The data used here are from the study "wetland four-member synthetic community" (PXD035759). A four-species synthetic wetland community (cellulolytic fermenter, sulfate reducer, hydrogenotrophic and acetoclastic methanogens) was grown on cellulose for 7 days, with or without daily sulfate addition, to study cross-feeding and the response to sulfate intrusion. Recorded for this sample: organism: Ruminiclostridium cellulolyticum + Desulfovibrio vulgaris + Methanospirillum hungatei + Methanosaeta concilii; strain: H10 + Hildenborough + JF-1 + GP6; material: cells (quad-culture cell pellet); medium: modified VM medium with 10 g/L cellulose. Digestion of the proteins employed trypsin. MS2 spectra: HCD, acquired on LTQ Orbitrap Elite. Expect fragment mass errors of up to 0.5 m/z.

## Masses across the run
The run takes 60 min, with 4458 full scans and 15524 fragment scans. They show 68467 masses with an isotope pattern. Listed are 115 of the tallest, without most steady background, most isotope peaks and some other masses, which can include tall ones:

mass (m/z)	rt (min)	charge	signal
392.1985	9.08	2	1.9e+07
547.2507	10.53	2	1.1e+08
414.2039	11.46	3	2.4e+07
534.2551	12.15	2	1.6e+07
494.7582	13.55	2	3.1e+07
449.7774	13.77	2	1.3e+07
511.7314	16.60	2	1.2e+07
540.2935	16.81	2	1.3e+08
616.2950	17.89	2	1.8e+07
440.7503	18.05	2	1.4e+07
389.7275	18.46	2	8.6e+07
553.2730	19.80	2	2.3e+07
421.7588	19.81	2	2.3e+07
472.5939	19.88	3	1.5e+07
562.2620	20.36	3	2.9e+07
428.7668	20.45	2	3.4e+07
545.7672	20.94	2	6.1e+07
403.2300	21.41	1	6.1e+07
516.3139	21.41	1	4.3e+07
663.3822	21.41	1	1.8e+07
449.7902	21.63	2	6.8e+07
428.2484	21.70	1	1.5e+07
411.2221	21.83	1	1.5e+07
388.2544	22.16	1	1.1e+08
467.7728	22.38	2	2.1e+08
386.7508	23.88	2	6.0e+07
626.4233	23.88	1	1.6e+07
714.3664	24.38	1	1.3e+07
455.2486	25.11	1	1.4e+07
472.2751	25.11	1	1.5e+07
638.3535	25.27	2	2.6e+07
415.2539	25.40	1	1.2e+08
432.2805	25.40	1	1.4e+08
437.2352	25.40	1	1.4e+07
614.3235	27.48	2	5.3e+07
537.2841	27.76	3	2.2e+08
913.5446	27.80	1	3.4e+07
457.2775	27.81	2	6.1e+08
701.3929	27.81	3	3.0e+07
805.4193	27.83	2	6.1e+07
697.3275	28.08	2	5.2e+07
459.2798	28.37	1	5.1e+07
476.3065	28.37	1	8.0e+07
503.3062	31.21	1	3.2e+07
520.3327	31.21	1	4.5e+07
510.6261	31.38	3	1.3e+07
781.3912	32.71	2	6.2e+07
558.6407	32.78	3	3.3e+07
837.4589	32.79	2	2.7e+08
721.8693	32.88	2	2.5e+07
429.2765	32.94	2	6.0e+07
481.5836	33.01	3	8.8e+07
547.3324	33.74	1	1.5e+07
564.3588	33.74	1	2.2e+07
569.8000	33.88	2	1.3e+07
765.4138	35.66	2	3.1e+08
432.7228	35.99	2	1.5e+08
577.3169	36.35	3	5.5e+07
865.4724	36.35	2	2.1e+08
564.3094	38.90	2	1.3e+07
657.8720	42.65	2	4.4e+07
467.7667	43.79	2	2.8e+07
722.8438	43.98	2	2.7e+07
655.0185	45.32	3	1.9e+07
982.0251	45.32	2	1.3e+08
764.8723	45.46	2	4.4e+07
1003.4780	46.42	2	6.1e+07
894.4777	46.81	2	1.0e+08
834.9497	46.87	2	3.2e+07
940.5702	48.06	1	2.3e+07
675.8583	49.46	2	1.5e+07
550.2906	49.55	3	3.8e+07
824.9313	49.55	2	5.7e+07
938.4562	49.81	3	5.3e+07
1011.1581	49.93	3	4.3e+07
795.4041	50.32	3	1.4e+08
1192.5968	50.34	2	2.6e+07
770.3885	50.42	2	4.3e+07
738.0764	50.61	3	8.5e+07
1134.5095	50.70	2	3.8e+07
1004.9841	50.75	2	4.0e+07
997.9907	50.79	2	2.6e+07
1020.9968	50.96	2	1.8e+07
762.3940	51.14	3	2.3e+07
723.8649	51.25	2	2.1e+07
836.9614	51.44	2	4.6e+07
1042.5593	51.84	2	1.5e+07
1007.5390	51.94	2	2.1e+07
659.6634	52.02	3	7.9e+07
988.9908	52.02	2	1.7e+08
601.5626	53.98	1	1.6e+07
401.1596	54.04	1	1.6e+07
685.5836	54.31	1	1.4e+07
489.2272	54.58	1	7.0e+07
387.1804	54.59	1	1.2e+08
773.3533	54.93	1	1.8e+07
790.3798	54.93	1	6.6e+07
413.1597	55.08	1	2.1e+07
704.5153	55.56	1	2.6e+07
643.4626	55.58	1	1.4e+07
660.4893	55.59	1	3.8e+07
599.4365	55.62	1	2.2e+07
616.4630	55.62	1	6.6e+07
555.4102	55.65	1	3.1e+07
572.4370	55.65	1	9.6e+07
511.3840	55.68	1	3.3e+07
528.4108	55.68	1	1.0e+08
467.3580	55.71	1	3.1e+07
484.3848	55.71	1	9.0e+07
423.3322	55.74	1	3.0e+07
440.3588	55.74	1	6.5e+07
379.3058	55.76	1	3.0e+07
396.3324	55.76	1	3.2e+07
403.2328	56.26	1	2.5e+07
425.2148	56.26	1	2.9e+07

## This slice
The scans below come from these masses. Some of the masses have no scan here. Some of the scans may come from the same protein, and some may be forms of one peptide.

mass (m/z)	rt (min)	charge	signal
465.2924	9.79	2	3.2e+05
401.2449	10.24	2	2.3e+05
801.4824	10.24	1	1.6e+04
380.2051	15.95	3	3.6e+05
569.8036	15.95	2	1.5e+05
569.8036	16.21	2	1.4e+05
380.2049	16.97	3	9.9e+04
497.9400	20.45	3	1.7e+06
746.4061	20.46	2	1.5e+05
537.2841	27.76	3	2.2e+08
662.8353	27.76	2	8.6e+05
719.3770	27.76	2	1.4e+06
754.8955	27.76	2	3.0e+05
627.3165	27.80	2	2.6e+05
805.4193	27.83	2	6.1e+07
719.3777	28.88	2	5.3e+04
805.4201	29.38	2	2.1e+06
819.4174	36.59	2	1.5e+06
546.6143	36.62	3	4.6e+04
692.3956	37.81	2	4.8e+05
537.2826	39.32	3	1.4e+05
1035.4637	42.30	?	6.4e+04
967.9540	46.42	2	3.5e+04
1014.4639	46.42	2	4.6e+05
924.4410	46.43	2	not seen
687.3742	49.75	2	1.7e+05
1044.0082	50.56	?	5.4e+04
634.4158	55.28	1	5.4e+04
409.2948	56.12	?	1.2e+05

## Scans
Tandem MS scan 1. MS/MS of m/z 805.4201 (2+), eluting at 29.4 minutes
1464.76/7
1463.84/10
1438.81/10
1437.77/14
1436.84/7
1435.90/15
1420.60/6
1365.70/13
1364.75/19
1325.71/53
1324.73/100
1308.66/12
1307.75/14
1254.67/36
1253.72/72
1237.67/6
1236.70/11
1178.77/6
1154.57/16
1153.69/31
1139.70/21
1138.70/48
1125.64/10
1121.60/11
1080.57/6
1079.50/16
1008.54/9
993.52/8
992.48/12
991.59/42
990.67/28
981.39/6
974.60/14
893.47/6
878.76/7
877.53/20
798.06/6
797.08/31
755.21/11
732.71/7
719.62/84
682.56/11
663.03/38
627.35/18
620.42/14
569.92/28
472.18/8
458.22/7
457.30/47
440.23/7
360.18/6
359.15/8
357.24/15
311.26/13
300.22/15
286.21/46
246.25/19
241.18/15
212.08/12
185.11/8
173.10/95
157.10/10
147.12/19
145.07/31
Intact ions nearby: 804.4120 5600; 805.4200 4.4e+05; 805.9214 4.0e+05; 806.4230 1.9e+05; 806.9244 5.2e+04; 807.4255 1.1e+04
Best match: TAIADFNTRYPNVK, 99%
Source protein: Extracellular solute-binding protein family 1 (Ccel_2112, B8I424)
Ions assigned: y1 +K 147.12, y2 +V 246.25, y4 +PN 457.30, y5 +Y 620.42, y7 +TR 877.53, y8 +N 991.59, y9 +F 1138.70, y9^2+ 569.92, y10 +D 1253.72, y10^2+ 627.35, y11 +A 1324.73, y11^2+ 663.03, y12 +I 1437.77, y12^2+ 719.62, y13^2+ +A 755.21, b2 +TA 173.10, b3 +I 286.21, b4 +A 357.24, b5 +D 472.18, b9 990.67, b10 +Y 1153.69, b12 +PN 1364.75, b13 +V 1463.84, y4-NH3 440.23, y8-NH3 974.60, y9-NH3 1121.60, y10-NH3 1236.70, y11-NH3 1307.75, a2 145.07, a10 1125.64, y4 isotope 458.22, y8 isotope 992.48, y9 isotope 1139.70, b10 isotope 1154.57, y10-NH3 isotope 1237.67, y10 isotope 1254.67, y11-NH3 isotope 1308.66, y11 isotope 1325.71, b12 isotope 1365.70, y12 isotope 1438.81, b13 isotope 1464.76

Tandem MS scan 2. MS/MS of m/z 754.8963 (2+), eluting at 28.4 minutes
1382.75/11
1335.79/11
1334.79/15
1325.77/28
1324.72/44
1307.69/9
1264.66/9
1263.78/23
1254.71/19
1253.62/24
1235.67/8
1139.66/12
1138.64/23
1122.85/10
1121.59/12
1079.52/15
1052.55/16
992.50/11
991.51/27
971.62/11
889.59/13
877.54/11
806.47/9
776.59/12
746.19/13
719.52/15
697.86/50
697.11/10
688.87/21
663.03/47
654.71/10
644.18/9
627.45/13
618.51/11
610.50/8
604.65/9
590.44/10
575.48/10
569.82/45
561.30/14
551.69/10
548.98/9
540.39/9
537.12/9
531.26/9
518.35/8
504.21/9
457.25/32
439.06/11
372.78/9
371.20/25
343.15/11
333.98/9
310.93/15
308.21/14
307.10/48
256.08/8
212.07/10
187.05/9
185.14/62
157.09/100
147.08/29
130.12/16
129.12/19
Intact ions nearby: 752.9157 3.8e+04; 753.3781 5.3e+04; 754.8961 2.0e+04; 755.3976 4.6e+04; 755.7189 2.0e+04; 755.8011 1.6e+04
Compared with scan 1, this peptide measures about 101.05 Da lighter. The peaks in common include that scan's y8, y9, y9^2+, y10, y10^2+, y11, y11^2+ and y12^2+. Shifted by that mass: that scan's b3 to 185.14 (b2 here), b4 to 256.08 (b3 here), b5 to 371.20 (b4 here), b9 to 889.59 (b8 here), b10 to 1052.55 (b9 here).
Best match: AIADFNTRYPNVK, 99%
Source protein: Extracellular solute-binding protein family 1 (Ccel_2112, B8I424)
Ions assigned: y1 +K 147.08, y4 +PNV 457.25, y6 +RY 776.59, y7 +T 877.54, y8 +N 991.51, y9 +F 1138.64, y9^2+ 569.82, y10 +D 1253.62, y10^2+ 627.45, y11 +A 1324.72, y11^2+ 663.03, y12^2+ +I 719.52, b2 +AI 185.14, b3 +A 256.08, b4 +D 371.20, b5 +F 518.35, b8 +NTR 889.59, b9 +Y 1052.55, b10^2+ +P 575.48, y1-H2O 129.12, y11-NH3 1307.69, a2 157.09, a4 or y3-NH3 343.15, y9-NH3 or a10 1121.59, y10-H2O or a11 1235.67, prec-H2O^2+ 746.19, y8 isotope 992.50, y9 isotope 1139.66, y10 isotope 1254.71, y11 isotope 1325.77

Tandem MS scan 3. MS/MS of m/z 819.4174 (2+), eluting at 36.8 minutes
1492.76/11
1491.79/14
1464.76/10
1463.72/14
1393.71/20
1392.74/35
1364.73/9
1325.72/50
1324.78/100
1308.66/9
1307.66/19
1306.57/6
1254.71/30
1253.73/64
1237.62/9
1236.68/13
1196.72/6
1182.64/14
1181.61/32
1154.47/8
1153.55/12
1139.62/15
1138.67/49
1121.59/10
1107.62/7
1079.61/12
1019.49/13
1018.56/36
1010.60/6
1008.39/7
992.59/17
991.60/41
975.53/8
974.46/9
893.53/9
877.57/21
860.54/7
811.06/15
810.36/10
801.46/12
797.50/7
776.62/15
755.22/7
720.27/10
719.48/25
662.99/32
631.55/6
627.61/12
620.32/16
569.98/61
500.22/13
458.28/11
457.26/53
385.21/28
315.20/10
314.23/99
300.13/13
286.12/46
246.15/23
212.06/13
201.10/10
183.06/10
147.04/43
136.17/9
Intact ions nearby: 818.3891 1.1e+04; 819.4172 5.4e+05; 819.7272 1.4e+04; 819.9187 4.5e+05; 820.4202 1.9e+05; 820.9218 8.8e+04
Relative to scan 1, this peptide measures about 27.99 Da heavier. The peaks in common include that scan's y9, y9^2+, y10, y10^2+, y11, y11^2+, y12^2+ and y13^2+. Moved by the same mass: that scan's b2 to 201.10, b3 to 314.23, b4 to 385.21, b5 to 500.22, b9 to 1018.56.
Best match: (fo)-TAIADFNTRYPNVK, 90%
Source protein: Extracellular solute-binding protein family 1 (Ccel_2112, B8I424)
Ions assigned: y1 +K 147.04, y2 +V 246.15, y4 +PN 457.26, y5 +Y 620.32, y6 +R 776.62, y7 +T 877.57, y8 +N 991.60, y9 +F 1138.67, y9^2+ 569.98, y10 +D 1253.73, y10^2+ 627.61, y11 +A 1324.78, y11^2+ 662.99, y12^2+ +I 719.48, y13^2+ +A 755.22, b2 +(fo)-TA 201.10, b3 +I 314.23, b4 +A 385.21, b5 +D 500.22, b9 1018.56, b10 +Y 1181.61, b12 +PN 1392.74, b13 +V 1491.79, y7-NH3 860.54, y9-NH3 1121.59, y10-NH3 1236.68, y11-H2O 1306.57, y11-NH3 1307.66, b2-H2O 183.06, a3 286.12, a12 1364.73, prec-H2O^2+ 810.36, Y immonium 136.17, y4 isotope 458.28, y8 isotope 992.59, b9 isotope 1019.49, y9 isotope 1139.62, b10 isotope 1182.64, y10-NH3 isotope 1237.62, y10 isotope 1254.71, y11-NH3 isotope 1308.66, y11 isotope 1325.72, b12 isotope 1393.71, b13 isotope 1492.76

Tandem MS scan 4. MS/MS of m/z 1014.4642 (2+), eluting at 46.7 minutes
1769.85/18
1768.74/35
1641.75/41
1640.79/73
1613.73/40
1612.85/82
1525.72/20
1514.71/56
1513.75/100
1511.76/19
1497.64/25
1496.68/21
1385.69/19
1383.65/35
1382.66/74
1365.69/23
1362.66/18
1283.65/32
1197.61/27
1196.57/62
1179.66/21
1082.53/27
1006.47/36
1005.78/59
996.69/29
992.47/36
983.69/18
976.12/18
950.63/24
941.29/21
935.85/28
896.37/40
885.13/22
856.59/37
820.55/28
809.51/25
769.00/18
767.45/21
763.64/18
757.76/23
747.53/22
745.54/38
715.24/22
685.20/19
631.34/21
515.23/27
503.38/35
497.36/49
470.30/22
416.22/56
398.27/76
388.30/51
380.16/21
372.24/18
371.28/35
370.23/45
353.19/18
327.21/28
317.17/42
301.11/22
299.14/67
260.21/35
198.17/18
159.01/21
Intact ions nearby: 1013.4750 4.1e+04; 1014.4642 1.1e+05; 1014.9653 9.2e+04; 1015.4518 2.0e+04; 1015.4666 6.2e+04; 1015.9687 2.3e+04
Best match: ASGTVVMWNWENQDQLK with a sodium ion in place of a proton (+21.982 Da); the site is not settled, 90%
Source protein: Extracellular solute-binding protein family 1 (Ccel_2112, B8I424)
Ions assigned: y2 +LK 260.21, y3 +Q 388.30, y4 +D 503.38, y5 +Q 631.34, y6 +N 745.54, y7 +E(na) 896.37, y8 +W 1082.53, y9 +N 1196.57, y10 +W 1382.66, y11 +M 1513.75, y12 +V 1612.85, y13^2+ +V 856.59, b4 317.17, b5 +V 416.22, b6 +V 515.23, b11 1283.65, b13 +NQ 1525.72, b14 +D 1640.79, b15 +Q 1768.74, y3-H2O 370.23, y10-NH3 1365.69, y11-NH3 1496.68, b3-H2O 198.17, b4-H2O 299.14, b5-H2O 398.27, b6-H2O 497.36, prec-H2O^2+ 1005.78, y9 isotope 1197.61, y10 isotope 1383.65, y11 isotope 1514.71, y12 isotope 1613.73, b14 isotope 1641.75, b15 isotope 1769.85

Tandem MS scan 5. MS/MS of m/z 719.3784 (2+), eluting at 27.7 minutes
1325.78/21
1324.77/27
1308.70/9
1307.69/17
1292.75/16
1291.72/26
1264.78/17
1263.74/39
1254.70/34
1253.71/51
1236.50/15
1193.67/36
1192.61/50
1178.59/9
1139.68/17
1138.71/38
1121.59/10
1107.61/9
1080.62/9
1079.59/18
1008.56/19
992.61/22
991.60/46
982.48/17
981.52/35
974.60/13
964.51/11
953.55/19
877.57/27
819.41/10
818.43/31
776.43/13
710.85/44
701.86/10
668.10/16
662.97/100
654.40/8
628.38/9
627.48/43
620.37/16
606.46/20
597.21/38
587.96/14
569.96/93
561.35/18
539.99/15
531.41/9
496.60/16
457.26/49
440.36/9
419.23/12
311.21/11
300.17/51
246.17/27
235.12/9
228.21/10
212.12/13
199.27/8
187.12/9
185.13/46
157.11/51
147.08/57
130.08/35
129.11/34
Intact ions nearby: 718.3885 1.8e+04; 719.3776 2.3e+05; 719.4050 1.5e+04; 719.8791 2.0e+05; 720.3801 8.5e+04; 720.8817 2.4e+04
Relative to scan 2, this peptide measures about 71.04 Da lighter. The two peak together, so the shorter may have broken off the longer in the ion source. The peaks in common include scan 2's y7, y8, y9, y9^2+, y10, y10^2+, y11 and y11^2+. Shifted by that mass, divided by the ion's charge: scan 2's b3 to 185.13 (b2 here), b4 to 300.17 (b3 here), b8 to 818.43 (b7 here), b9 to 981.52 (b8 here), b10^2+ to 539.99 (b9^2+ here).
Best match: IADFNTRYPNVK, 99%
Source protein: Extracellular solute-binding protein family 1 (Ccel_2112, B8I424)
Ions assigned: y1 +K 147.08, y2 +V 246.17, y4 +PN 457.26, y5 +Y 620.37, y6 +R 776.43, y7 +T 877.57, y8 +N 991.60, y8^2+ 496.60, y9 +F 1138.71, y9^2+ 569.96, y10 +D 1253.71, y10^2+ 627.48, y11 +A 1324.77, y11^2+ 662.97, b2 +IA 185.13, b3 +D 300.17, b5 +FN 561.35, b7 +TR 818.43, b8 +Y 981.52, b9^2+ +P 539.99, b10 +N 1192.61, b11 +V 1291.72, y1-H2O 129.11, y1-NH3 130.08, y2-H2O 228.21, y4-NH3 440.36, y9-NH3 1121.59, y11-NH3 1307.69, b8-NH3 964.51, a2 157.11, a4 419.23, a8 953.55, prec-H2O^2+ 710.85, b7 isotope 819.41, b8 isotope 982.48, y8 isotope 992.61, y9 isotope 1139.68, b10 isotope 1193.67, y10 isotope 1254.70, b11 isotope 1292.75, y11-NH3 isotope 1308.70, y11 isotope 1325.78

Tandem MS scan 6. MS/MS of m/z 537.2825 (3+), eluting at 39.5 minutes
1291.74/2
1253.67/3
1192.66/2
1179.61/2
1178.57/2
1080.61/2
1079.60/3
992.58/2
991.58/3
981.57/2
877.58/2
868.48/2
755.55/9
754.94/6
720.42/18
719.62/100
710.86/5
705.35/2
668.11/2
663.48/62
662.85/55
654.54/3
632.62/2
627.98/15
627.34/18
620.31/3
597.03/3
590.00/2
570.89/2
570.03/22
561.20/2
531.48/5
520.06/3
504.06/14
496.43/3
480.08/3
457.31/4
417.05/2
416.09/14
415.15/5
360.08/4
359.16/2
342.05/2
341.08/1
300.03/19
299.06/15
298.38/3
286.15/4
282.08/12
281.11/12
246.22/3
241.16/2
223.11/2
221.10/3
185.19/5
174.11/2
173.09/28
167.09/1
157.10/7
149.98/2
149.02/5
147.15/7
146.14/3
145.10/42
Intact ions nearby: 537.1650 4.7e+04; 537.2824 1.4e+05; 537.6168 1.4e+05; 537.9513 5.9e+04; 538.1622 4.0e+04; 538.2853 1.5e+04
The same neutral mass as scan 1, at another charge, but 10 min later. The peaks in common include that scan's y7, y8, y9^2+, y10, y10^2+, y11^2+, y12^2+ and y13^2+.
Best match: TAIADFNTRYPNVK, 99%
Source protein: Extracellular solute-binding protein family 1 (Ccel_2112, B8I424)
Ions assigned: y1 +K 147.15, y2 +V 246.22, y3 +N 360.08, y4 +P 457.31, y5 +Y 620.31, y7 +TR 877.58, y8 +N 991.58, y9^2+ +F 570.03, y10 +D 1253.67, y10^2+ 627.34, y11^2+ +A 662.85, y12^2+ +I 719.62, y12^3+ 480.08, y13^2+ +A 754.94, y13^3+ 504.06, b2 +TA 173.09, b3 +I 286.15, a2 145.10, prec-H2O^3+ 531.48, y8 isotope 992.58

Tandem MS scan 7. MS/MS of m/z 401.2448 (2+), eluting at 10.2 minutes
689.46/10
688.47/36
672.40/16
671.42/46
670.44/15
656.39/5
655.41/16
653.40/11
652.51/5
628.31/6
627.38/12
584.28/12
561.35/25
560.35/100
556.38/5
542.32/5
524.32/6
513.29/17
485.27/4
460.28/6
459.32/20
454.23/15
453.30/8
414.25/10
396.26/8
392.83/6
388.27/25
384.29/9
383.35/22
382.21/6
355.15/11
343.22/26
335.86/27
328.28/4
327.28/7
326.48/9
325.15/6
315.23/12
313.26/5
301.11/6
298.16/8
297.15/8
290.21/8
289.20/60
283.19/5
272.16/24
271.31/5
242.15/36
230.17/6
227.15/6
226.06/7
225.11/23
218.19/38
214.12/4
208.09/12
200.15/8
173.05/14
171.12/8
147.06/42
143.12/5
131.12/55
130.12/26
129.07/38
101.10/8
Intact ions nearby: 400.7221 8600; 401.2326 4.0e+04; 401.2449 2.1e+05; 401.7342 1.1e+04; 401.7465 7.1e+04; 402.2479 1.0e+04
Best match: IQTAVAAK, 99%
Source protein: Extracellular solute-binding protein family 1 (Ccel_2112, B8I424)
Ions assigned: y1 +K 147.06, y2 +A 218.19, y3 +A 289.20, y4 +V 388.27, y5 +A 459.32, y5^2+ 230.17, y6 +T 560.35, y7 +Q 688.47, b2 +IQ 242.15, b3 +T 343.22, b4 +A 414.25, b5 +V 513.29, b6 +A 584.28, b7 +A 655.41, y1-H2O 129.07, y2-H2O 200.15, y3-NH3 272.16, y6-H2O 542.32, y7-H2O 670.44, y7-NH3 671.42, b2-NH3 225.11, b3-H2O 325.15, b4-H2O 396.26, a2 214.12, a3 315.23, a6 556.38, a7 627.38, y5 isotope 460.28, y6 isotope 561.35, b7 isotope 656.39, y7-NH3 isotope 672.40, y7 isotope 689.46

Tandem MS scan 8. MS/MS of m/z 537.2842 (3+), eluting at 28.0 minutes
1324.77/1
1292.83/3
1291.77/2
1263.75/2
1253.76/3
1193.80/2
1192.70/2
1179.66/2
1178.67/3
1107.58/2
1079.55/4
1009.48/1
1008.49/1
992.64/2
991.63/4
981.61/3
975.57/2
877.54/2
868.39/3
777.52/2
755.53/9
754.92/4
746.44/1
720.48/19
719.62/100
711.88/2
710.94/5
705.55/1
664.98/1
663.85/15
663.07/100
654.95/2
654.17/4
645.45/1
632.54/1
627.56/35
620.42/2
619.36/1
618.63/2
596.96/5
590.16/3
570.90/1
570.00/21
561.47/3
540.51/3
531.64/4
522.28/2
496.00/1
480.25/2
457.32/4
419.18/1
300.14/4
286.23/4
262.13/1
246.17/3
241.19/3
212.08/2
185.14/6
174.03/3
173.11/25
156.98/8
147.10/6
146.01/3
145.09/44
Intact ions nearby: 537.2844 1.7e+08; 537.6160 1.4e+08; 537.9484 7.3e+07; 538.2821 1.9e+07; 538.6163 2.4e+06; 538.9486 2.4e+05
Same precursor as scan 6, but 12 min earlier. Shared peaks include scan 6's y7, y8, y9^2+, y10, y10^2+, y11^2+, y12^2+ and y13^2+.
Best match: TAIADFNTRYPNVK, 99%
Source protein: Extracellular solute-binding protein family 1 (Ccel_2112, B8I424)
Ions assigned: y1 +K 147.10, y2 +V 246.17, y4 +PN 457.32, y5 +Y 620.42, y7 +TR 877.54, y8 +N 991.63, y9^2+ +F 570.00, y10 +D 1253.76, y10^2+ 627.56, y11 +A 1324.77, y11^2+ 663.07, y12^2+ +I 719.62, y13^2+ +A 754.92, b2 +TA 173.11, b3 +I 286.23, b6 +ADF 619.36, a2 145.09, y8 isotope 992.64

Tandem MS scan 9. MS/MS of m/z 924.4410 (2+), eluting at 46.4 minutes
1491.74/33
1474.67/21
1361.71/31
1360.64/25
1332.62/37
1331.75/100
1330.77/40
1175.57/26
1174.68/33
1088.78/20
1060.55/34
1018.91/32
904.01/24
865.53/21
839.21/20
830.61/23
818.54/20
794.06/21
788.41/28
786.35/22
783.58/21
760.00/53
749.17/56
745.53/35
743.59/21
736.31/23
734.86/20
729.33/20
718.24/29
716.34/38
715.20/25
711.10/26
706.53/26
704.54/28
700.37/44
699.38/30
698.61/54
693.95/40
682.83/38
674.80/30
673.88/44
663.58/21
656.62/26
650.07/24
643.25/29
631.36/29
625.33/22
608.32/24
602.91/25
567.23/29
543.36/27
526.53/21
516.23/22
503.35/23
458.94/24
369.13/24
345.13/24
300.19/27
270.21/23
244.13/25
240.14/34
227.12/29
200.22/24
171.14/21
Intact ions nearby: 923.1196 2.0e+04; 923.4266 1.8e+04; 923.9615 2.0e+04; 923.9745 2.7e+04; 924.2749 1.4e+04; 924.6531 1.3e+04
Relative to scan 4, the neutral mass is about 180.05 Da lighter. Recurring here: that scan's y4, y5 and y6.
Best match: GTVVMWNWENQDQLK, 80%
Source protein: Extracellular solute-binding protein family 1 (Ccel_2112, B8I424), if the peptide is right
Ions assigned: y4 503.35, y5 +Q 631.36, y6 +N 745.53, y8 +WE 1060.55, y9 +N 1174.68, y10 +W 1360.64, y11 +M 1491.74, b7 788.41, y11-NH3 1474.67, b3-H2O 240.14, y9 isotope 1175.57

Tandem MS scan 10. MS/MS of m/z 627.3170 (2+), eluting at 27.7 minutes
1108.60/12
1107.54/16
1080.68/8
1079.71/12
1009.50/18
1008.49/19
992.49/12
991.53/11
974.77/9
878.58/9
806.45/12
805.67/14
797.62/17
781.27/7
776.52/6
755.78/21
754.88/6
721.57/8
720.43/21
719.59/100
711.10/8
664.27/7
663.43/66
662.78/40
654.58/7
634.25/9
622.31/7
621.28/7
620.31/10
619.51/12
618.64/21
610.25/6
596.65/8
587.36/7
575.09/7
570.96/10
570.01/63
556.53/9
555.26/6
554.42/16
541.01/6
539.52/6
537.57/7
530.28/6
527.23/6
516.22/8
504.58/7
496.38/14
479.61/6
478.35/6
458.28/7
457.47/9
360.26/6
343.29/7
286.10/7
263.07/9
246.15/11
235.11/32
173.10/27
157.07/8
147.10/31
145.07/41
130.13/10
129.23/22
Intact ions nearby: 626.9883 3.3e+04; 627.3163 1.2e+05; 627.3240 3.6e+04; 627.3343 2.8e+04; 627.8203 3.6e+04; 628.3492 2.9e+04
Compared with scan 5, the neutral mass is about 184.12 Da lighter. The peaks in common include scan 5's y1, y2, y4, y5, y6, y8 and y9^2+. Shifted by that mass: scan 5's b7 to 634.25 (b5 here), b10 to 1008.49 (b8 here), b11 to 1107.54 (b9 here).
Best match: DFNTRYPNVK, 99%
Source protein: Extracellular solute-binding protein family 1 (Ccel_2112, B8I424)
Ions assigned: y1 +K 147.10, y2 +V 246.15, y3 +N 360.26, y4 +P 457.47, y5 +Y 620.31, y6 +R 776.52, y8 +NT 991.53, y9^2+ +F 570.01, b2 +DF 263.07, b4 +NT 478.35, b5 +R 634.25, b8 +YPN 1008.49, b9 +V 1107.54, b9^2+ 554.42, y3-NH3 343.29, a2 235.11, prec-H2O^2+ 618.64, b9 isotope 1108.60

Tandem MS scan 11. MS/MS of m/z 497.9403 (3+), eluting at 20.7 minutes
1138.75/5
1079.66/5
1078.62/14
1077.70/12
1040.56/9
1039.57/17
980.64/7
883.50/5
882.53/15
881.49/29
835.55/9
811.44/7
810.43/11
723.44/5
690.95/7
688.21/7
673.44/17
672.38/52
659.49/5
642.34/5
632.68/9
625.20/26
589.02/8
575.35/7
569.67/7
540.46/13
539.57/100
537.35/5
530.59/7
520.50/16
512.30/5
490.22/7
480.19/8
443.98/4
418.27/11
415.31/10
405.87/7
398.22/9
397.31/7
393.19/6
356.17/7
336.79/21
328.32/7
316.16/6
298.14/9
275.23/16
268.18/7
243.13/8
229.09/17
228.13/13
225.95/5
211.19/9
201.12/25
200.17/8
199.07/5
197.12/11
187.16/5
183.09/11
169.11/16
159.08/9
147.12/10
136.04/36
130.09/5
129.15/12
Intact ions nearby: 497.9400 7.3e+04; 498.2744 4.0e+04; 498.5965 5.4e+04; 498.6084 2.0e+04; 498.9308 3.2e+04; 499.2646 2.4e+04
Best match: VESVPVASADYVKK, 99%
Source protein: Extracellular solute-binding protein family 1 (Ccel_2112, B8I424)
Ions assigned: y1 +K 147.12, y2 +K 275.23, y4 +YV 537.35, y6 +AD 723.44, y7 +S 810.43, y7^2+ 405.87, y8 +A 881.49, y9 +V 980.64, y10 +P 1077.70, y10^2+ 539.57, y11^2+ +V 589.02, y12^2+ +S 632.68, b2 +VE 229.09, b3 +S 316.16, b4 +V 415.31, b5 +P 512.30, y1-H2O 129.15, b2-H2O 211.19, b3-H2O 298.14, a2 201.12, Y immonium 136.04, y8 isotope 882.53

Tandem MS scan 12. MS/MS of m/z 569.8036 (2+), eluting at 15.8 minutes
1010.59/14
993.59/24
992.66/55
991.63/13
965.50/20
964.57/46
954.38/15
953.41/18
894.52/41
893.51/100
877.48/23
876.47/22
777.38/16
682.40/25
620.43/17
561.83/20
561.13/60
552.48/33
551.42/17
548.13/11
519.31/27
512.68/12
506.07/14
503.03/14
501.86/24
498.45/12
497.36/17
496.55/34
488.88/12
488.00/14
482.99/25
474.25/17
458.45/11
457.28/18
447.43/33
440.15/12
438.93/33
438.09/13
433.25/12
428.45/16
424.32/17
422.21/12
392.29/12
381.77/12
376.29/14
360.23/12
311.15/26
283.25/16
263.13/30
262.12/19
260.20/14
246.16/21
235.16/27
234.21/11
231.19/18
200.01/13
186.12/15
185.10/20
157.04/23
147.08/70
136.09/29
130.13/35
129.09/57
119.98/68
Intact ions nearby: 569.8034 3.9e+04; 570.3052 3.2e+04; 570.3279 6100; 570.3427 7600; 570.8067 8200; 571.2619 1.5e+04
Relative to scan 10, the neutral mass is about 115.03 Da lighter. The peaks in common include scan 10's y1, y2, y3, y4, y5 and y8. Shifted by that mass: that scan's b5 to 519.31 (b4 here), b8 to 893.51 (b7 here), b9 to 992.66 (b8 here).
Best match: FNTRYPNVK, 99%
Source protein: Extracellular solute-binding protein family 1 (Ccel_2112, B8I424)
Ions assigned: y1 +K 147.08, y2 +V 246.16, y3 +N 360.23, y4 +P 457.28, y5 +Y 620.43, y7 +TR 877.48, y8 +N 991.63, y8^2+ 496.55, b2 +FN 262.12, b4 +TR 519.31, b5 +Y 682.40, b7 +PN 893.51, b7^2+ 447.43, b8 +V 992.66, y1-H2O 129.09, b7-NH3 876.47, a2 234.21, prec-H2O^2+ 561.13, Y immonium 136.09, b7 isotope 894.52, b8 isotope 993.59

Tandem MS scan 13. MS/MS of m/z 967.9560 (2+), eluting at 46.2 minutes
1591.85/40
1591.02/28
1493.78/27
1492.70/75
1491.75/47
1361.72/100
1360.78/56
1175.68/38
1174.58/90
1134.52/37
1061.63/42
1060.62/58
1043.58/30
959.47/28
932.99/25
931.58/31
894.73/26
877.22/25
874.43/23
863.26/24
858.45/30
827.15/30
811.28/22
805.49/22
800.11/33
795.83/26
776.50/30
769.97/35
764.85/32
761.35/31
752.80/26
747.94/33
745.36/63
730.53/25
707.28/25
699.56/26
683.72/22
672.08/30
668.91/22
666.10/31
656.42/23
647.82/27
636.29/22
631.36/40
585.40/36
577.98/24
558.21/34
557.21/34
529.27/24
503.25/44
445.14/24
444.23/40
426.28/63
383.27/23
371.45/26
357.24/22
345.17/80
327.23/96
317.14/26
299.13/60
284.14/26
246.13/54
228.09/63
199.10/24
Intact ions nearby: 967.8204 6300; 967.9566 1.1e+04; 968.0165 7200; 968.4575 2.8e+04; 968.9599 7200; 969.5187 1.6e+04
Compared with scan 4, the neutral mass is about 93.02 Da lighter. Recurring here: that scan's y4, y5 and y6.
Best match: SGTVVMWNWENQDQLK, 99%
Source protein: Extracellular solute-binding protein family 1 (Ccel_2112, B8I424)
Ions assigned: y4 503.25, y5 +Q 631.36, y6 +N 745.36, y7 +E 874.43, y8 +W 1060.62, y9 +N 1174.58, y10 +W 1360.78, y11 +M 1491.75, y12^2+ +V 795.83, b3 +SGT 246.13, b4 +V 345.17, b5 +V 444.23, b7 +MW 761.35, y10-H2O^2+ 672.08, b3-H2O 228.09, b4-H2O 327.23, b5-H2O 426.28, b6-H2O 557.21, b8-NH3 858.45, a4 317.14, b9-H2O or y8-NH3 1043.58, y8 isotope 1061.63, y9 isotope 1175.68

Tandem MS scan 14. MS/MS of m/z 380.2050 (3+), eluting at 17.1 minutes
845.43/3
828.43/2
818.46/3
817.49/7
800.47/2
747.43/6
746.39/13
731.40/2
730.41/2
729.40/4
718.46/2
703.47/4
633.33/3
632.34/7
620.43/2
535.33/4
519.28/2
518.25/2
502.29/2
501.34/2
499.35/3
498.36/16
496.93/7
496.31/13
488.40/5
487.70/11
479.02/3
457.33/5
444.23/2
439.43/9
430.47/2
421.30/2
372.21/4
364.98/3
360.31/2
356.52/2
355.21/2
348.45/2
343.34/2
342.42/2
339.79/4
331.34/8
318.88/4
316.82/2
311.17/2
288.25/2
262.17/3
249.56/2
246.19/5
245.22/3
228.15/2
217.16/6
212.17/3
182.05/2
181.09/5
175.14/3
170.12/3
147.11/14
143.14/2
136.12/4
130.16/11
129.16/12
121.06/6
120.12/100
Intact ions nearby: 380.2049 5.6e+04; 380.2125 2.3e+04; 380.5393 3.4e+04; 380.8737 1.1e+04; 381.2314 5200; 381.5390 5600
Same neutral mass as scan 12, at another charge. The peaks in common include scan 12's b2, y1, y2, y3, y4 and y8^2+.
Best match: FNTRYPNVK, 99%
Source protein: Extracellular solute-binding protein family 1 (Ccel_2112, B8I424)
Ions assigned: y1 +K 147.11, y2 +V 246.19, y3 +N 360.31, y4 +P 457.33, y7^2+ +TRY 439.43, y8^2+ +N 496.31, y8^3+ 331.34, b2 +FN 262.17, y1-H2O 129.16, F immonium 120.12, Y immonium 136.12

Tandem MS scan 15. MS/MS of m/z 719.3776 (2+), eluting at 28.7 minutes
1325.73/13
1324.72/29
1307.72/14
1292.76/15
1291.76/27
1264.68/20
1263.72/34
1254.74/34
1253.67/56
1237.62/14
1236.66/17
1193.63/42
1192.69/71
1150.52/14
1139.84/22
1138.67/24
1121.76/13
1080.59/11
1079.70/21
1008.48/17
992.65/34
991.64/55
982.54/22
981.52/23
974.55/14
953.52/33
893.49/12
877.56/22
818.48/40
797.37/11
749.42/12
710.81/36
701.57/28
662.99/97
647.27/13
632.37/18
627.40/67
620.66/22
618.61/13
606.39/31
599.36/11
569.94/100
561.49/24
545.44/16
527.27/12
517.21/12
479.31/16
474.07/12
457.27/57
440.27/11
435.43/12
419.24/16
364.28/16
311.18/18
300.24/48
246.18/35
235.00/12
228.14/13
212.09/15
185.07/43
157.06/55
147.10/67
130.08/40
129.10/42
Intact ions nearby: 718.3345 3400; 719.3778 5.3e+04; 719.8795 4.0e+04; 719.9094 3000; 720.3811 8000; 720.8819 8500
The same precursor as scan 5. Recurring here: that scan's y7, y8, y9, y9^2+, y10, y10^2+, y11 and y11^2+.
Best match: IADFNTRYPNVK, 99%
Source protein: Extracellular solute-binding protein family 1 (Ccel_2112, B8I424)
Ions assigned: y1 +K 147.10, y2 +V 246.18, y4 +PN 457.27, y7 +TRY 877.56, y8 +N 991.64, y9 +F 1138.67, y9^2+ 569.94, y10 +D 1253.67, y10^2+ 627.40, y11 +A 1324.72, y11^2+ 662.99, b2 +IA 185.07, b3 +D 300.24, b5 +FN 561.49, b7 +TR 818.48, b8 +Y 981.52, b10 +PN 1192.69, b11 +V 1291.76, y1-H2O 129.10, y2-H2O 228.14, y4-NH3 440.27, y8-NH3 974.55, y10-NH3 1236.66, y11-NH3 1307.72, a2 157.06, a4 419.24, prec-H2O^2+ 710.81, y8 isotope 992.65, y9 isotope 1139.84, b10 isotope 1193.63, y10-NH3 isotope 1237.62, y10 isotope 1254.74, b11 isotope 1292.76, y11 isotope 1325.73

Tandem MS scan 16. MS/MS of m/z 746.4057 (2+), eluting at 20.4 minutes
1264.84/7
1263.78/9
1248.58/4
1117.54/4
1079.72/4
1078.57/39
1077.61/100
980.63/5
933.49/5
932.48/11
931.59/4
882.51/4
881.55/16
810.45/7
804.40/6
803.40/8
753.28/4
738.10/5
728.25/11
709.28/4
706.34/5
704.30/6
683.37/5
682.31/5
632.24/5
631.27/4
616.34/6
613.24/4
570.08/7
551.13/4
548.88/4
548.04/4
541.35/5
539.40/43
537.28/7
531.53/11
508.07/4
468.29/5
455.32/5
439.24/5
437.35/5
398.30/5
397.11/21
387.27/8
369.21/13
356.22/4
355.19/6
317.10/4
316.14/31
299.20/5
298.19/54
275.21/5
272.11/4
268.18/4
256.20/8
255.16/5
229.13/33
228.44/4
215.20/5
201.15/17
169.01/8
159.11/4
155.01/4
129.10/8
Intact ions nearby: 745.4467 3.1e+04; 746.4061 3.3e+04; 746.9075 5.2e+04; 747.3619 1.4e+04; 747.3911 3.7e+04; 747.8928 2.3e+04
The same neutral mass as scan 11, at another charge and at about the same time. The peaks in common include that scan's b3, y2, y4, y7, y8, y9, y10 and y10^2+.
Best match: VESVPVASADYVKK, 99%
Source protein: Extracellular solute-binding protein family 1 (Ccel_2112, B8I424)
Ions assigned: y2 +KK 275.21, y4 +YV 537.28, y7 +SAD 810.45, y8 +A 881.55, y9 +V 980.63, y10 +P 1077.61, y10^2+ 539.40, y12 +SV 1263.78, b2 +VE 229.13, b3 +S 316.14, b7 682.31, y1-H2O 129.10, y6-NH3 706.34, b3-H2O 298.19, a2 201.15, a4 387.27, b4-H2O or y7-H2O^2+ 397.11, y8 isotope 882.51, y10 isotope 1078.57, y12 isotope 1264.84

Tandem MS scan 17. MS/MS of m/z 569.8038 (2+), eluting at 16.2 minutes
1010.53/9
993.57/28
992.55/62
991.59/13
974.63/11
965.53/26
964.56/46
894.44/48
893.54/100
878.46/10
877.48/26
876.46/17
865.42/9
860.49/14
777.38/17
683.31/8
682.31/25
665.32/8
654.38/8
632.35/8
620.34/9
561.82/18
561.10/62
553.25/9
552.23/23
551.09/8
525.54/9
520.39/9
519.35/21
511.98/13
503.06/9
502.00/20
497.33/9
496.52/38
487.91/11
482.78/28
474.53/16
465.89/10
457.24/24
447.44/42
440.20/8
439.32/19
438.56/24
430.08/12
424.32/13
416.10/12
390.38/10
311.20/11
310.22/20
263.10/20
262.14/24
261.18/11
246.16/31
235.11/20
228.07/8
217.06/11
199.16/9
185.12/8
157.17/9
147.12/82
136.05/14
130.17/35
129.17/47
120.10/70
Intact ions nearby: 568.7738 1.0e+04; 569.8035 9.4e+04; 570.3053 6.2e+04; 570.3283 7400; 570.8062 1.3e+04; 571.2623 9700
The same neutral mass as scan 14, at another charge. Shared peaks include scan 14's b2, y1, y2, y4 and y8^2+.
Best match: FNTRYPNVK, 99%
Source protein: Extracellular solute-binding protein family 1 (Ccel_2112, B8I424)
Ions assigned: y1 +K 147.12, y2 +V 246.16, y4 +PN 457.24, y5 +Y 620.34, y7 +TR 877.48, y8 +N 991.59, y8^2+ 496.52, b2 +FN 262.14, b4 +TR 519.35, b5 +Y 682.31, b6^2+ +P 390.38, b7 +N 893.54, b7^2+ 447.44, b8 +V 992.55, y1-H2O 129.17, y2-H2O 228.07, y7-NH3 860.49, b5-NH3 665.32, b7-NH3 876.46, a5 654.38, a7 865.42, prec-H2O^2+ 561.10, Y immonium 136.05, b4 isotope 520.39, b5 isotope 683.31, y7 isotope 878.46, b7 isotope 894.44, b8 isotope 993.57

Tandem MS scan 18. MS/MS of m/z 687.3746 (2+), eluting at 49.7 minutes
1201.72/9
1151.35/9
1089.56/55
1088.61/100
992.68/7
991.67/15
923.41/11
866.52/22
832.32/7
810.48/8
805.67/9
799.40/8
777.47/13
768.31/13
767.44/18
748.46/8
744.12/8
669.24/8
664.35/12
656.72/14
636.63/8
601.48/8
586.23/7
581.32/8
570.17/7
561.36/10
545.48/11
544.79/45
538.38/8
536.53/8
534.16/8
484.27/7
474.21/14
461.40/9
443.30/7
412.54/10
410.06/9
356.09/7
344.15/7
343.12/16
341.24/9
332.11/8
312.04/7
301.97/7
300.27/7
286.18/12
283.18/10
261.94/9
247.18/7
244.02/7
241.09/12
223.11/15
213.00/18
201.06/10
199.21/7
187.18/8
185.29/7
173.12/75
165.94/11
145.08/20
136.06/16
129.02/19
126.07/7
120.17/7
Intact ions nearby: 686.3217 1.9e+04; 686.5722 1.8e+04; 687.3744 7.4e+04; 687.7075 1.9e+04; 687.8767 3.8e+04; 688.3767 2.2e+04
Best match: TALPDVIRGEVGF, 99%
Source protein: Extracellular solute-binding protein family 1 (Ccel_2112, B8I424)
Ions assigned: y2 +GF 223.11, y6 664.35, y7 +I 777.47, y9 +DV 991.67, y10 +P 1088.61, y10^2+ 544.79, y11 +L 1201.72, y11^2+ 601.48, b2 +TA 173.12, b3 +L 286.18, b8 866.52, b9 +G 923.41, a2 145.08, F immonium 120.17, y9 isotope 992.68, y10 isotope 1089.56

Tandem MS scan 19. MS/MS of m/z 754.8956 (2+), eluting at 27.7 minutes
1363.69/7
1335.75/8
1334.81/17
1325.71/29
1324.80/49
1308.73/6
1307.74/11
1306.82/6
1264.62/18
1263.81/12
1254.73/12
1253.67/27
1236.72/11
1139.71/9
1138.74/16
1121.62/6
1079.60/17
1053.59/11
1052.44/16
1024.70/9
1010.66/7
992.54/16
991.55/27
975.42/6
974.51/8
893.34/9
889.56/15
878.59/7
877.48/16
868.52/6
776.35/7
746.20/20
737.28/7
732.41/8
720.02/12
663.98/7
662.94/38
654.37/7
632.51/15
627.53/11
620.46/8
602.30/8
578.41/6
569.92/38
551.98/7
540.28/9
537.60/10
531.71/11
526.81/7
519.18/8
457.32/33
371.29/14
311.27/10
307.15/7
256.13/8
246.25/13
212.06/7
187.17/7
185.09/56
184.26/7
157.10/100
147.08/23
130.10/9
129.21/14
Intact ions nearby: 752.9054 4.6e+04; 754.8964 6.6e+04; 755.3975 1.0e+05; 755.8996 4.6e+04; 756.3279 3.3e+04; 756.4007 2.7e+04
Same precursor as scan 2. Recurring here: that scan's y7, y8, y9, y9^2+, y10, y10^2+, y11 and y11^2+.
Best match: AIADFNTRYPNVK, 99%
Source protein: Extracellular solute-binding protein family 1 (Ccel_2112, B8I424)
Ions assigned: y1 +K 147.08, y2 +V 246.25, y4 +PN 457.32, y5 +Y 620.46, y6 +R 776.35, y7 +T 877.48, y8 +N 991.55, y9 +F 1138.74, y9^2+ 569.92, y10 +D 1253.67, y10^2+ 627.53, y11 +A 1324.80, y11^2+ 662.94, b2 +AI 185.09, b3 +A 256.13, b4 +D 371.29, b8 889.56, b9 +Y 1052.44, b9^2+ 526.81, b11 +PN 1263.81, y1-H2O 129.21, y5-H2O 602.30, y8-NH3 974.51, y10-NH3 1236.72, y11-H2O 1306.82, y11-NH3 1307.74, a2 157.10, b6 or b11^2+ 632.51, prec-H2O^2+ 746.20, y7 isotope 878.59, y8-NH3 isotope 975.42, y8 isotope 992.54, b9 isotope 1053.59, y9 isotope 1139.71, y10 isotope 1254.73, y11-NH3 isotope 1308.73, y11 isotope 1325.71

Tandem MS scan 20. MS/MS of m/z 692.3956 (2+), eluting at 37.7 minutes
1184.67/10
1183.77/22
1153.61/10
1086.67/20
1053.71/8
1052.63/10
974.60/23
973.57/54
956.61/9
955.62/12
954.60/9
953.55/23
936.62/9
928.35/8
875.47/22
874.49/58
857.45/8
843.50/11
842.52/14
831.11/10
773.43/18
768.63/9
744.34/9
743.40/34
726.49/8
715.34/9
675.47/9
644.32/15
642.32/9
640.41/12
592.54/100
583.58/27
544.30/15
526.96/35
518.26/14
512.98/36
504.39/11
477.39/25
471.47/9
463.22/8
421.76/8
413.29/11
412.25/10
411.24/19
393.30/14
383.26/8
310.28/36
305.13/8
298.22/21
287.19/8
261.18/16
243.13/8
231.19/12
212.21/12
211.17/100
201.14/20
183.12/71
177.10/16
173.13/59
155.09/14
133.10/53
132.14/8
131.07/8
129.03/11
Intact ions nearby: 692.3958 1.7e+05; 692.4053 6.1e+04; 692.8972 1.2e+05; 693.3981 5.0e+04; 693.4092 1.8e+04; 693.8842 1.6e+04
Best match: SLPLVTNDKGQVL, 99%
Source protein: Extracellular solute-binding protein family 1 (Ccel_2112, B8I424)
Ions assigned: y1 +L 132.14, y2 +V 231.19, y5 +KGQ 544.30, y7 +ND 773.43, y8 +T 874.49, y9 +V 973.57, y10 +L 1086.67, y11 +P 1183.77, y11^2+ 592.54, b2 +SL 201.14, b3 +P 298.22, b4 +L 411.24, b11 1153.61, y6-NH3 642.32, y8-NH3 857.45, b2-H2O 183.12, b4-H2O 393.30, a2 173.13, a4 383.26, y8 isotope 875.47, y9 isotope 974.60, y11 isotope 1184.67

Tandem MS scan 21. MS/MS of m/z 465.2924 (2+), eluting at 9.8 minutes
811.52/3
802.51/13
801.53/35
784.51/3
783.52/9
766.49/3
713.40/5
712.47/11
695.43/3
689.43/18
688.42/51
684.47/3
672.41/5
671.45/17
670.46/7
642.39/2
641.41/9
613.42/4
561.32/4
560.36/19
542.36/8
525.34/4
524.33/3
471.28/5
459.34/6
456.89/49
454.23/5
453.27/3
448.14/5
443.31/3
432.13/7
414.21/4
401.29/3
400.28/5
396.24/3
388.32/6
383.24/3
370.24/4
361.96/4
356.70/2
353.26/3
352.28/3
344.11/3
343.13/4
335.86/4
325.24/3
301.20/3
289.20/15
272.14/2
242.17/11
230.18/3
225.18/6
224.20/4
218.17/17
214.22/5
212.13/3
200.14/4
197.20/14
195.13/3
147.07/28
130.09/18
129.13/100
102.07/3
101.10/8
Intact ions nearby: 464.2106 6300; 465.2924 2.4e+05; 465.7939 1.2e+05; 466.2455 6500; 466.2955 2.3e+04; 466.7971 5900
Against scan 7, this peptide measures about 128.10 Da heavier. Shared peaks include scan 7's y1, y2, y3, y4, y5, y5^2+, y6 and y7. Moved by the same mass: that scan's b2 to 370.24 (b3 here), b3 to 471.28 (b4 here), b4 to 542.36 (b5 here), b5 to 641.41 (b6 here), b6 to 712.47 (b7 here).
Best match: KIQTAVAAK, 99%
Source protein: Extracellular solute-binding protein family 1 (Ccel_2112, B8I424)
Ions assigned: y1 +K 147.07, y2 +A 218.17, y3 +A 289.20, y4 +V 388.32, y5 +A 459.34, y5^2+ 230.18, y6 +T 560.36, y7 +Q 688.42, y8 +I 801.53, b2 +KI 242.17, b3 +Q 370.24, b4 +T 471.28, b5 +A 542.36, b6 +V 641.41, b7 +A 712.47, b8 +A 783.52, y1-H2O 129.13, y2-H2O 200.14, y7-H2O 670.46, y7-NH3 671.45, b2-H2O 224.20, b2-NH3 225.18, b3-H2O 352.28, b3-NH3 353.26, b4-H2O 453.27, b4-NH3 454.23, b5-H2O 524.33, b5-NH3 525.34, b7-NH3 695.43, b8-NH3 766.49, a1 101.10, a2 214.22, a4 443.31, a6 613.42, a7 684.47, y6 isotope 561.32, b6 isotope 642.39, y7-NH3 isotope 672.41, y7 isotope 689.43, b7 isotope 713.40, y8 isotope 802.51

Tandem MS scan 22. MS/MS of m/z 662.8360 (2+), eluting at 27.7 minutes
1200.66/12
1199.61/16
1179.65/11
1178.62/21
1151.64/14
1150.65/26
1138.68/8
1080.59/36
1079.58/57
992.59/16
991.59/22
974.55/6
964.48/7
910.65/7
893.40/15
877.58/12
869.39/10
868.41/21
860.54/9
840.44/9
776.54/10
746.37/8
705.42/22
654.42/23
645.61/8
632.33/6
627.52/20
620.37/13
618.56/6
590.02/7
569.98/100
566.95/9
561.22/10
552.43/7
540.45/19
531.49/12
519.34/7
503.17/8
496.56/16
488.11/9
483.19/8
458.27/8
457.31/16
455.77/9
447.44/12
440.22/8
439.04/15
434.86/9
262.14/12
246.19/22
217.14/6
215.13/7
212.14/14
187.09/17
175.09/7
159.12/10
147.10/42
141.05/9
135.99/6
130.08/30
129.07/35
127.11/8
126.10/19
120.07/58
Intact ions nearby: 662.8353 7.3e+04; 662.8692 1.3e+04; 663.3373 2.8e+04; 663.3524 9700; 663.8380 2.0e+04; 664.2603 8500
Against scan 10, the neutral mass is about 71.04 Da heavier. Shared peaks include that scan's y1, y2, y4, y5, y6, y8 and y9^2+. Moved by the same mass, divided by the ion's charge: that scan's b5 to 705.42 (b6 here), b8 to 1079.58 (b9 here), b9 to 1178.62 (b10 here), b9^2+ to 590.02 (b10^2+ here).
Best match: ADFNTRYPNVK, 99%
Source protein: Extracellular solute-binding protein family 1 (Ccel_2112, B8I424)
Ions assigned: y1 +K 147.10, y2 +V 246.19, y4 +PN 457.31, y5 +Y 620.37, y6 +R 776.54, y7 +T 877.58, y8 +N 991.59, y8^2+ 496.56, y9 +F 1138.68, y9^2+ 569.98, y10^2+ +D 627.52, b2 +AD 187.09, b6 705.42, b7 +Y 868.41, b7^2+ 434.86, b9 +PN 1079.58, b9^2+ 540.45, b10 +V 1178.62, b10^2+ 590.02, y1-H2O 129.07, y7-NH3 860.54, y8-NH3 974.55, y10-H2O^2+ 618.56, a2 159.12, a7 840.44, F immonium 120.07, Y immonium 135.99, b7 isotope 869.39, y8 isotope 992.59, b9 isotope 1080.59, b10 isotope 1179.65

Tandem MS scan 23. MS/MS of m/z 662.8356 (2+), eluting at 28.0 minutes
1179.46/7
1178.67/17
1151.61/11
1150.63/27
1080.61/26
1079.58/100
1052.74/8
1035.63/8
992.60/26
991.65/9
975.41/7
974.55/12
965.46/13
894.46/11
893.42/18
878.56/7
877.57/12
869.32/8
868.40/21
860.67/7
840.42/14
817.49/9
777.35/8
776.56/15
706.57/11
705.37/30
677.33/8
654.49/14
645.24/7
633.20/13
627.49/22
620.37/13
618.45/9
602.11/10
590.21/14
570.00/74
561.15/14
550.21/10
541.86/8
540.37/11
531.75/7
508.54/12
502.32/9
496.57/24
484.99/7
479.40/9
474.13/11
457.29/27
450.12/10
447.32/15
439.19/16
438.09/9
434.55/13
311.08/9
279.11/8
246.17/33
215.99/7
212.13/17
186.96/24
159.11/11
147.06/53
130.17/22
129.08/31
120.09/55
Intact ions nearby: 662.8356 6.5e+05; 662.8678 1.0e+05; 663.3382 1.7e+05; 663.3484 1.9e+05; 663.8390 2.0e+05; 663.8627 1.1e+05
The same precursor as scan 22 and at about the same time. Recurring here: that scan's y4, y5, y6, y7, y8, y8^2+, y9^2+ and y10^2+.
Best match: ADFNTRYPNVK, 99%
Source protein: Extracellular solute-binding protein family 1 (Ccel_2112, B8I424)
Ions assigned: y1 +K 147.06, y2 +V 246.17, y4 +PN 457.29, y5 +Y 620.37, y6 +R 776.56, y7 +T 877.57, y8 +N 991.65, y8^2+ 496.57, y9^2+ +F 570.00, y10^2+ +D 627.49, b2 +AD 186.96, b6 705.37, b7 +Y 868.40, b8 +P 965.46, b9 +N 1079.58, b10 +V 1178.67, y1-H2O 129.08, y7-NH3 860.67, y8-NH3 974.55, a2 159.11, y4-H2O or y7^2+ 439.19, F immonium 120.09, b7 isotope 869.32, y7 isotope 878.56, y8-NH3 isotope 975.41, b9 isotope 1080.61

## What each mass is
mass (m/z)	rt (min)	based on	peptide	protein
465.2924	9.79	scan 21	KIQTAVAAK	Extracellular solute-binding protein family 1 (B8I424)
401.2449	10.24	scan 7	IQTAVAAK	Extracellular solute-binding protein family 1 (B8I424)
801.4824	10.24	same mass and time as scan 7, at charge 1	IQTAVAAK	Extracellular solute-binding protein family 1 (B8I424)
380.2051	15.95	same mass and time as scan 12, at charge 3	FNTRYPNVK	Extracellular solute-binding protein family 1 (B8I424)
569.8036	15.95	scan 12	FNTRYPNVK	Extracellular solute-binding protein family 1 (B8I424)
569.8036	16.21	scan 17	FNTRYPNVK	Extracellular solute-binding protein family 1 (B8I424)
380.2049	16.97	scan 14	FNTRYPNVK	Extracellular solute-binding protein family 1 (B8I424)
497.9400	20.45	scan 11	VESVPVASADYVKK	Extracellular solute-binding protein family 1 (B8I424)
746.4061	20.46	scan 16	VESVPVASADYVKK	Extracellular solute-binding protein family 1 (B8I424)
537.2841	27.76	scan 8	TAIADFNTRYPNVK	Extracellular solute-binding protein family 1 (B8I424)
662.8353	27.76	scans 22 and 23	ADFNTRYPNVK	Extracellular solute-binding protein family 1 (B8I424)
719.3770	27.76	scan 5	IADFNTRYPNVK	Extracellular solute-binding protein family 1 (B8I424)
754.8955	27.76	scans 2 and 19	AIADFNTRYPNVK	Extracellular solute-binding protein family 1 (B8I424)
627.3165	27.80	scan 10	DFNTRYPNVK	Extracellular solute-binding protein family 1 (B8I424)
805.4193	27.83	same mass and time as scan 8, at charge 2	TAIADFNTRYPNVK	Extracellular solute-binding protein family 1 (B8I424)
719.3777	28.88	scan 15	IADFNTRYPNVK	Extracellular solute-binding protein family 1 (B8I424)
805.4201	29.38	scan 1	TAIADFNTRYPNVK	Extracellular solute-binding protein family 1 (B8I424)
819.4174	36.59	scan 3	(fo)-TAIADFNTRYPNVK	Extracellular solute-binding protein family 1 (B8I424)
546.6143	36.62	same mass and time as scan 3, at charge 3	(fo)-TAIADFNTRYPNVK	Extracellular solute-binding protein family 1 (B8I424)
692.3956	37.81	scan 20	SLPLVTNDKGQVL	Extracellular solute-binding protein family 1 (B8I424)
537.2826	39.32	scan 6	TAIADFNTRYPNVK	Extracellular solute-binding protein family 1 (B8I424)
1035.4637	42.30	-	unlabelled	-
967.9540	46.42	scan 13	SGTVVMWNWENQDQLK	Extracellular solute-binding protein family 1 (B8I424)
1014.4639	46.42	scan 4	ASGTVVMWNWENQDQLK plus a sodium ion in place of a proton (+21.982 Da), site not determined	Extracellular solute-binding protein family 1 (B8I424)
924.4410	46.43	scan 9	GTVVMWNWENQDQLK (uncertain)	Extracellular solute-binding protein family 1 (B8I424), if the peptide is right
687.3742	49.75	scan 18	TALPDVIRGEVGF	Extracellular solute-binding protein family 1 (B8I424)
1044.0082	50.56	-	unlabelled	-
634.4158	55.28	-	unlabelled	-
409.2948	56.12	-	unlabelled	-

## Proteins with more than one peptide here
- Scans 1, 2, 3, 4, 5, 6, 7, 8, 10, 11, 12, 13, 14, 15, 16, 17, 18, 19, 20, 21, 22 and 23: 13 peptides of Extracellular solute-binding protein family 1 (Ccel_2112, B8I424). These scans cover residues 59-124 and 153-165 of its 449 residues. Scan 9 may belong here too.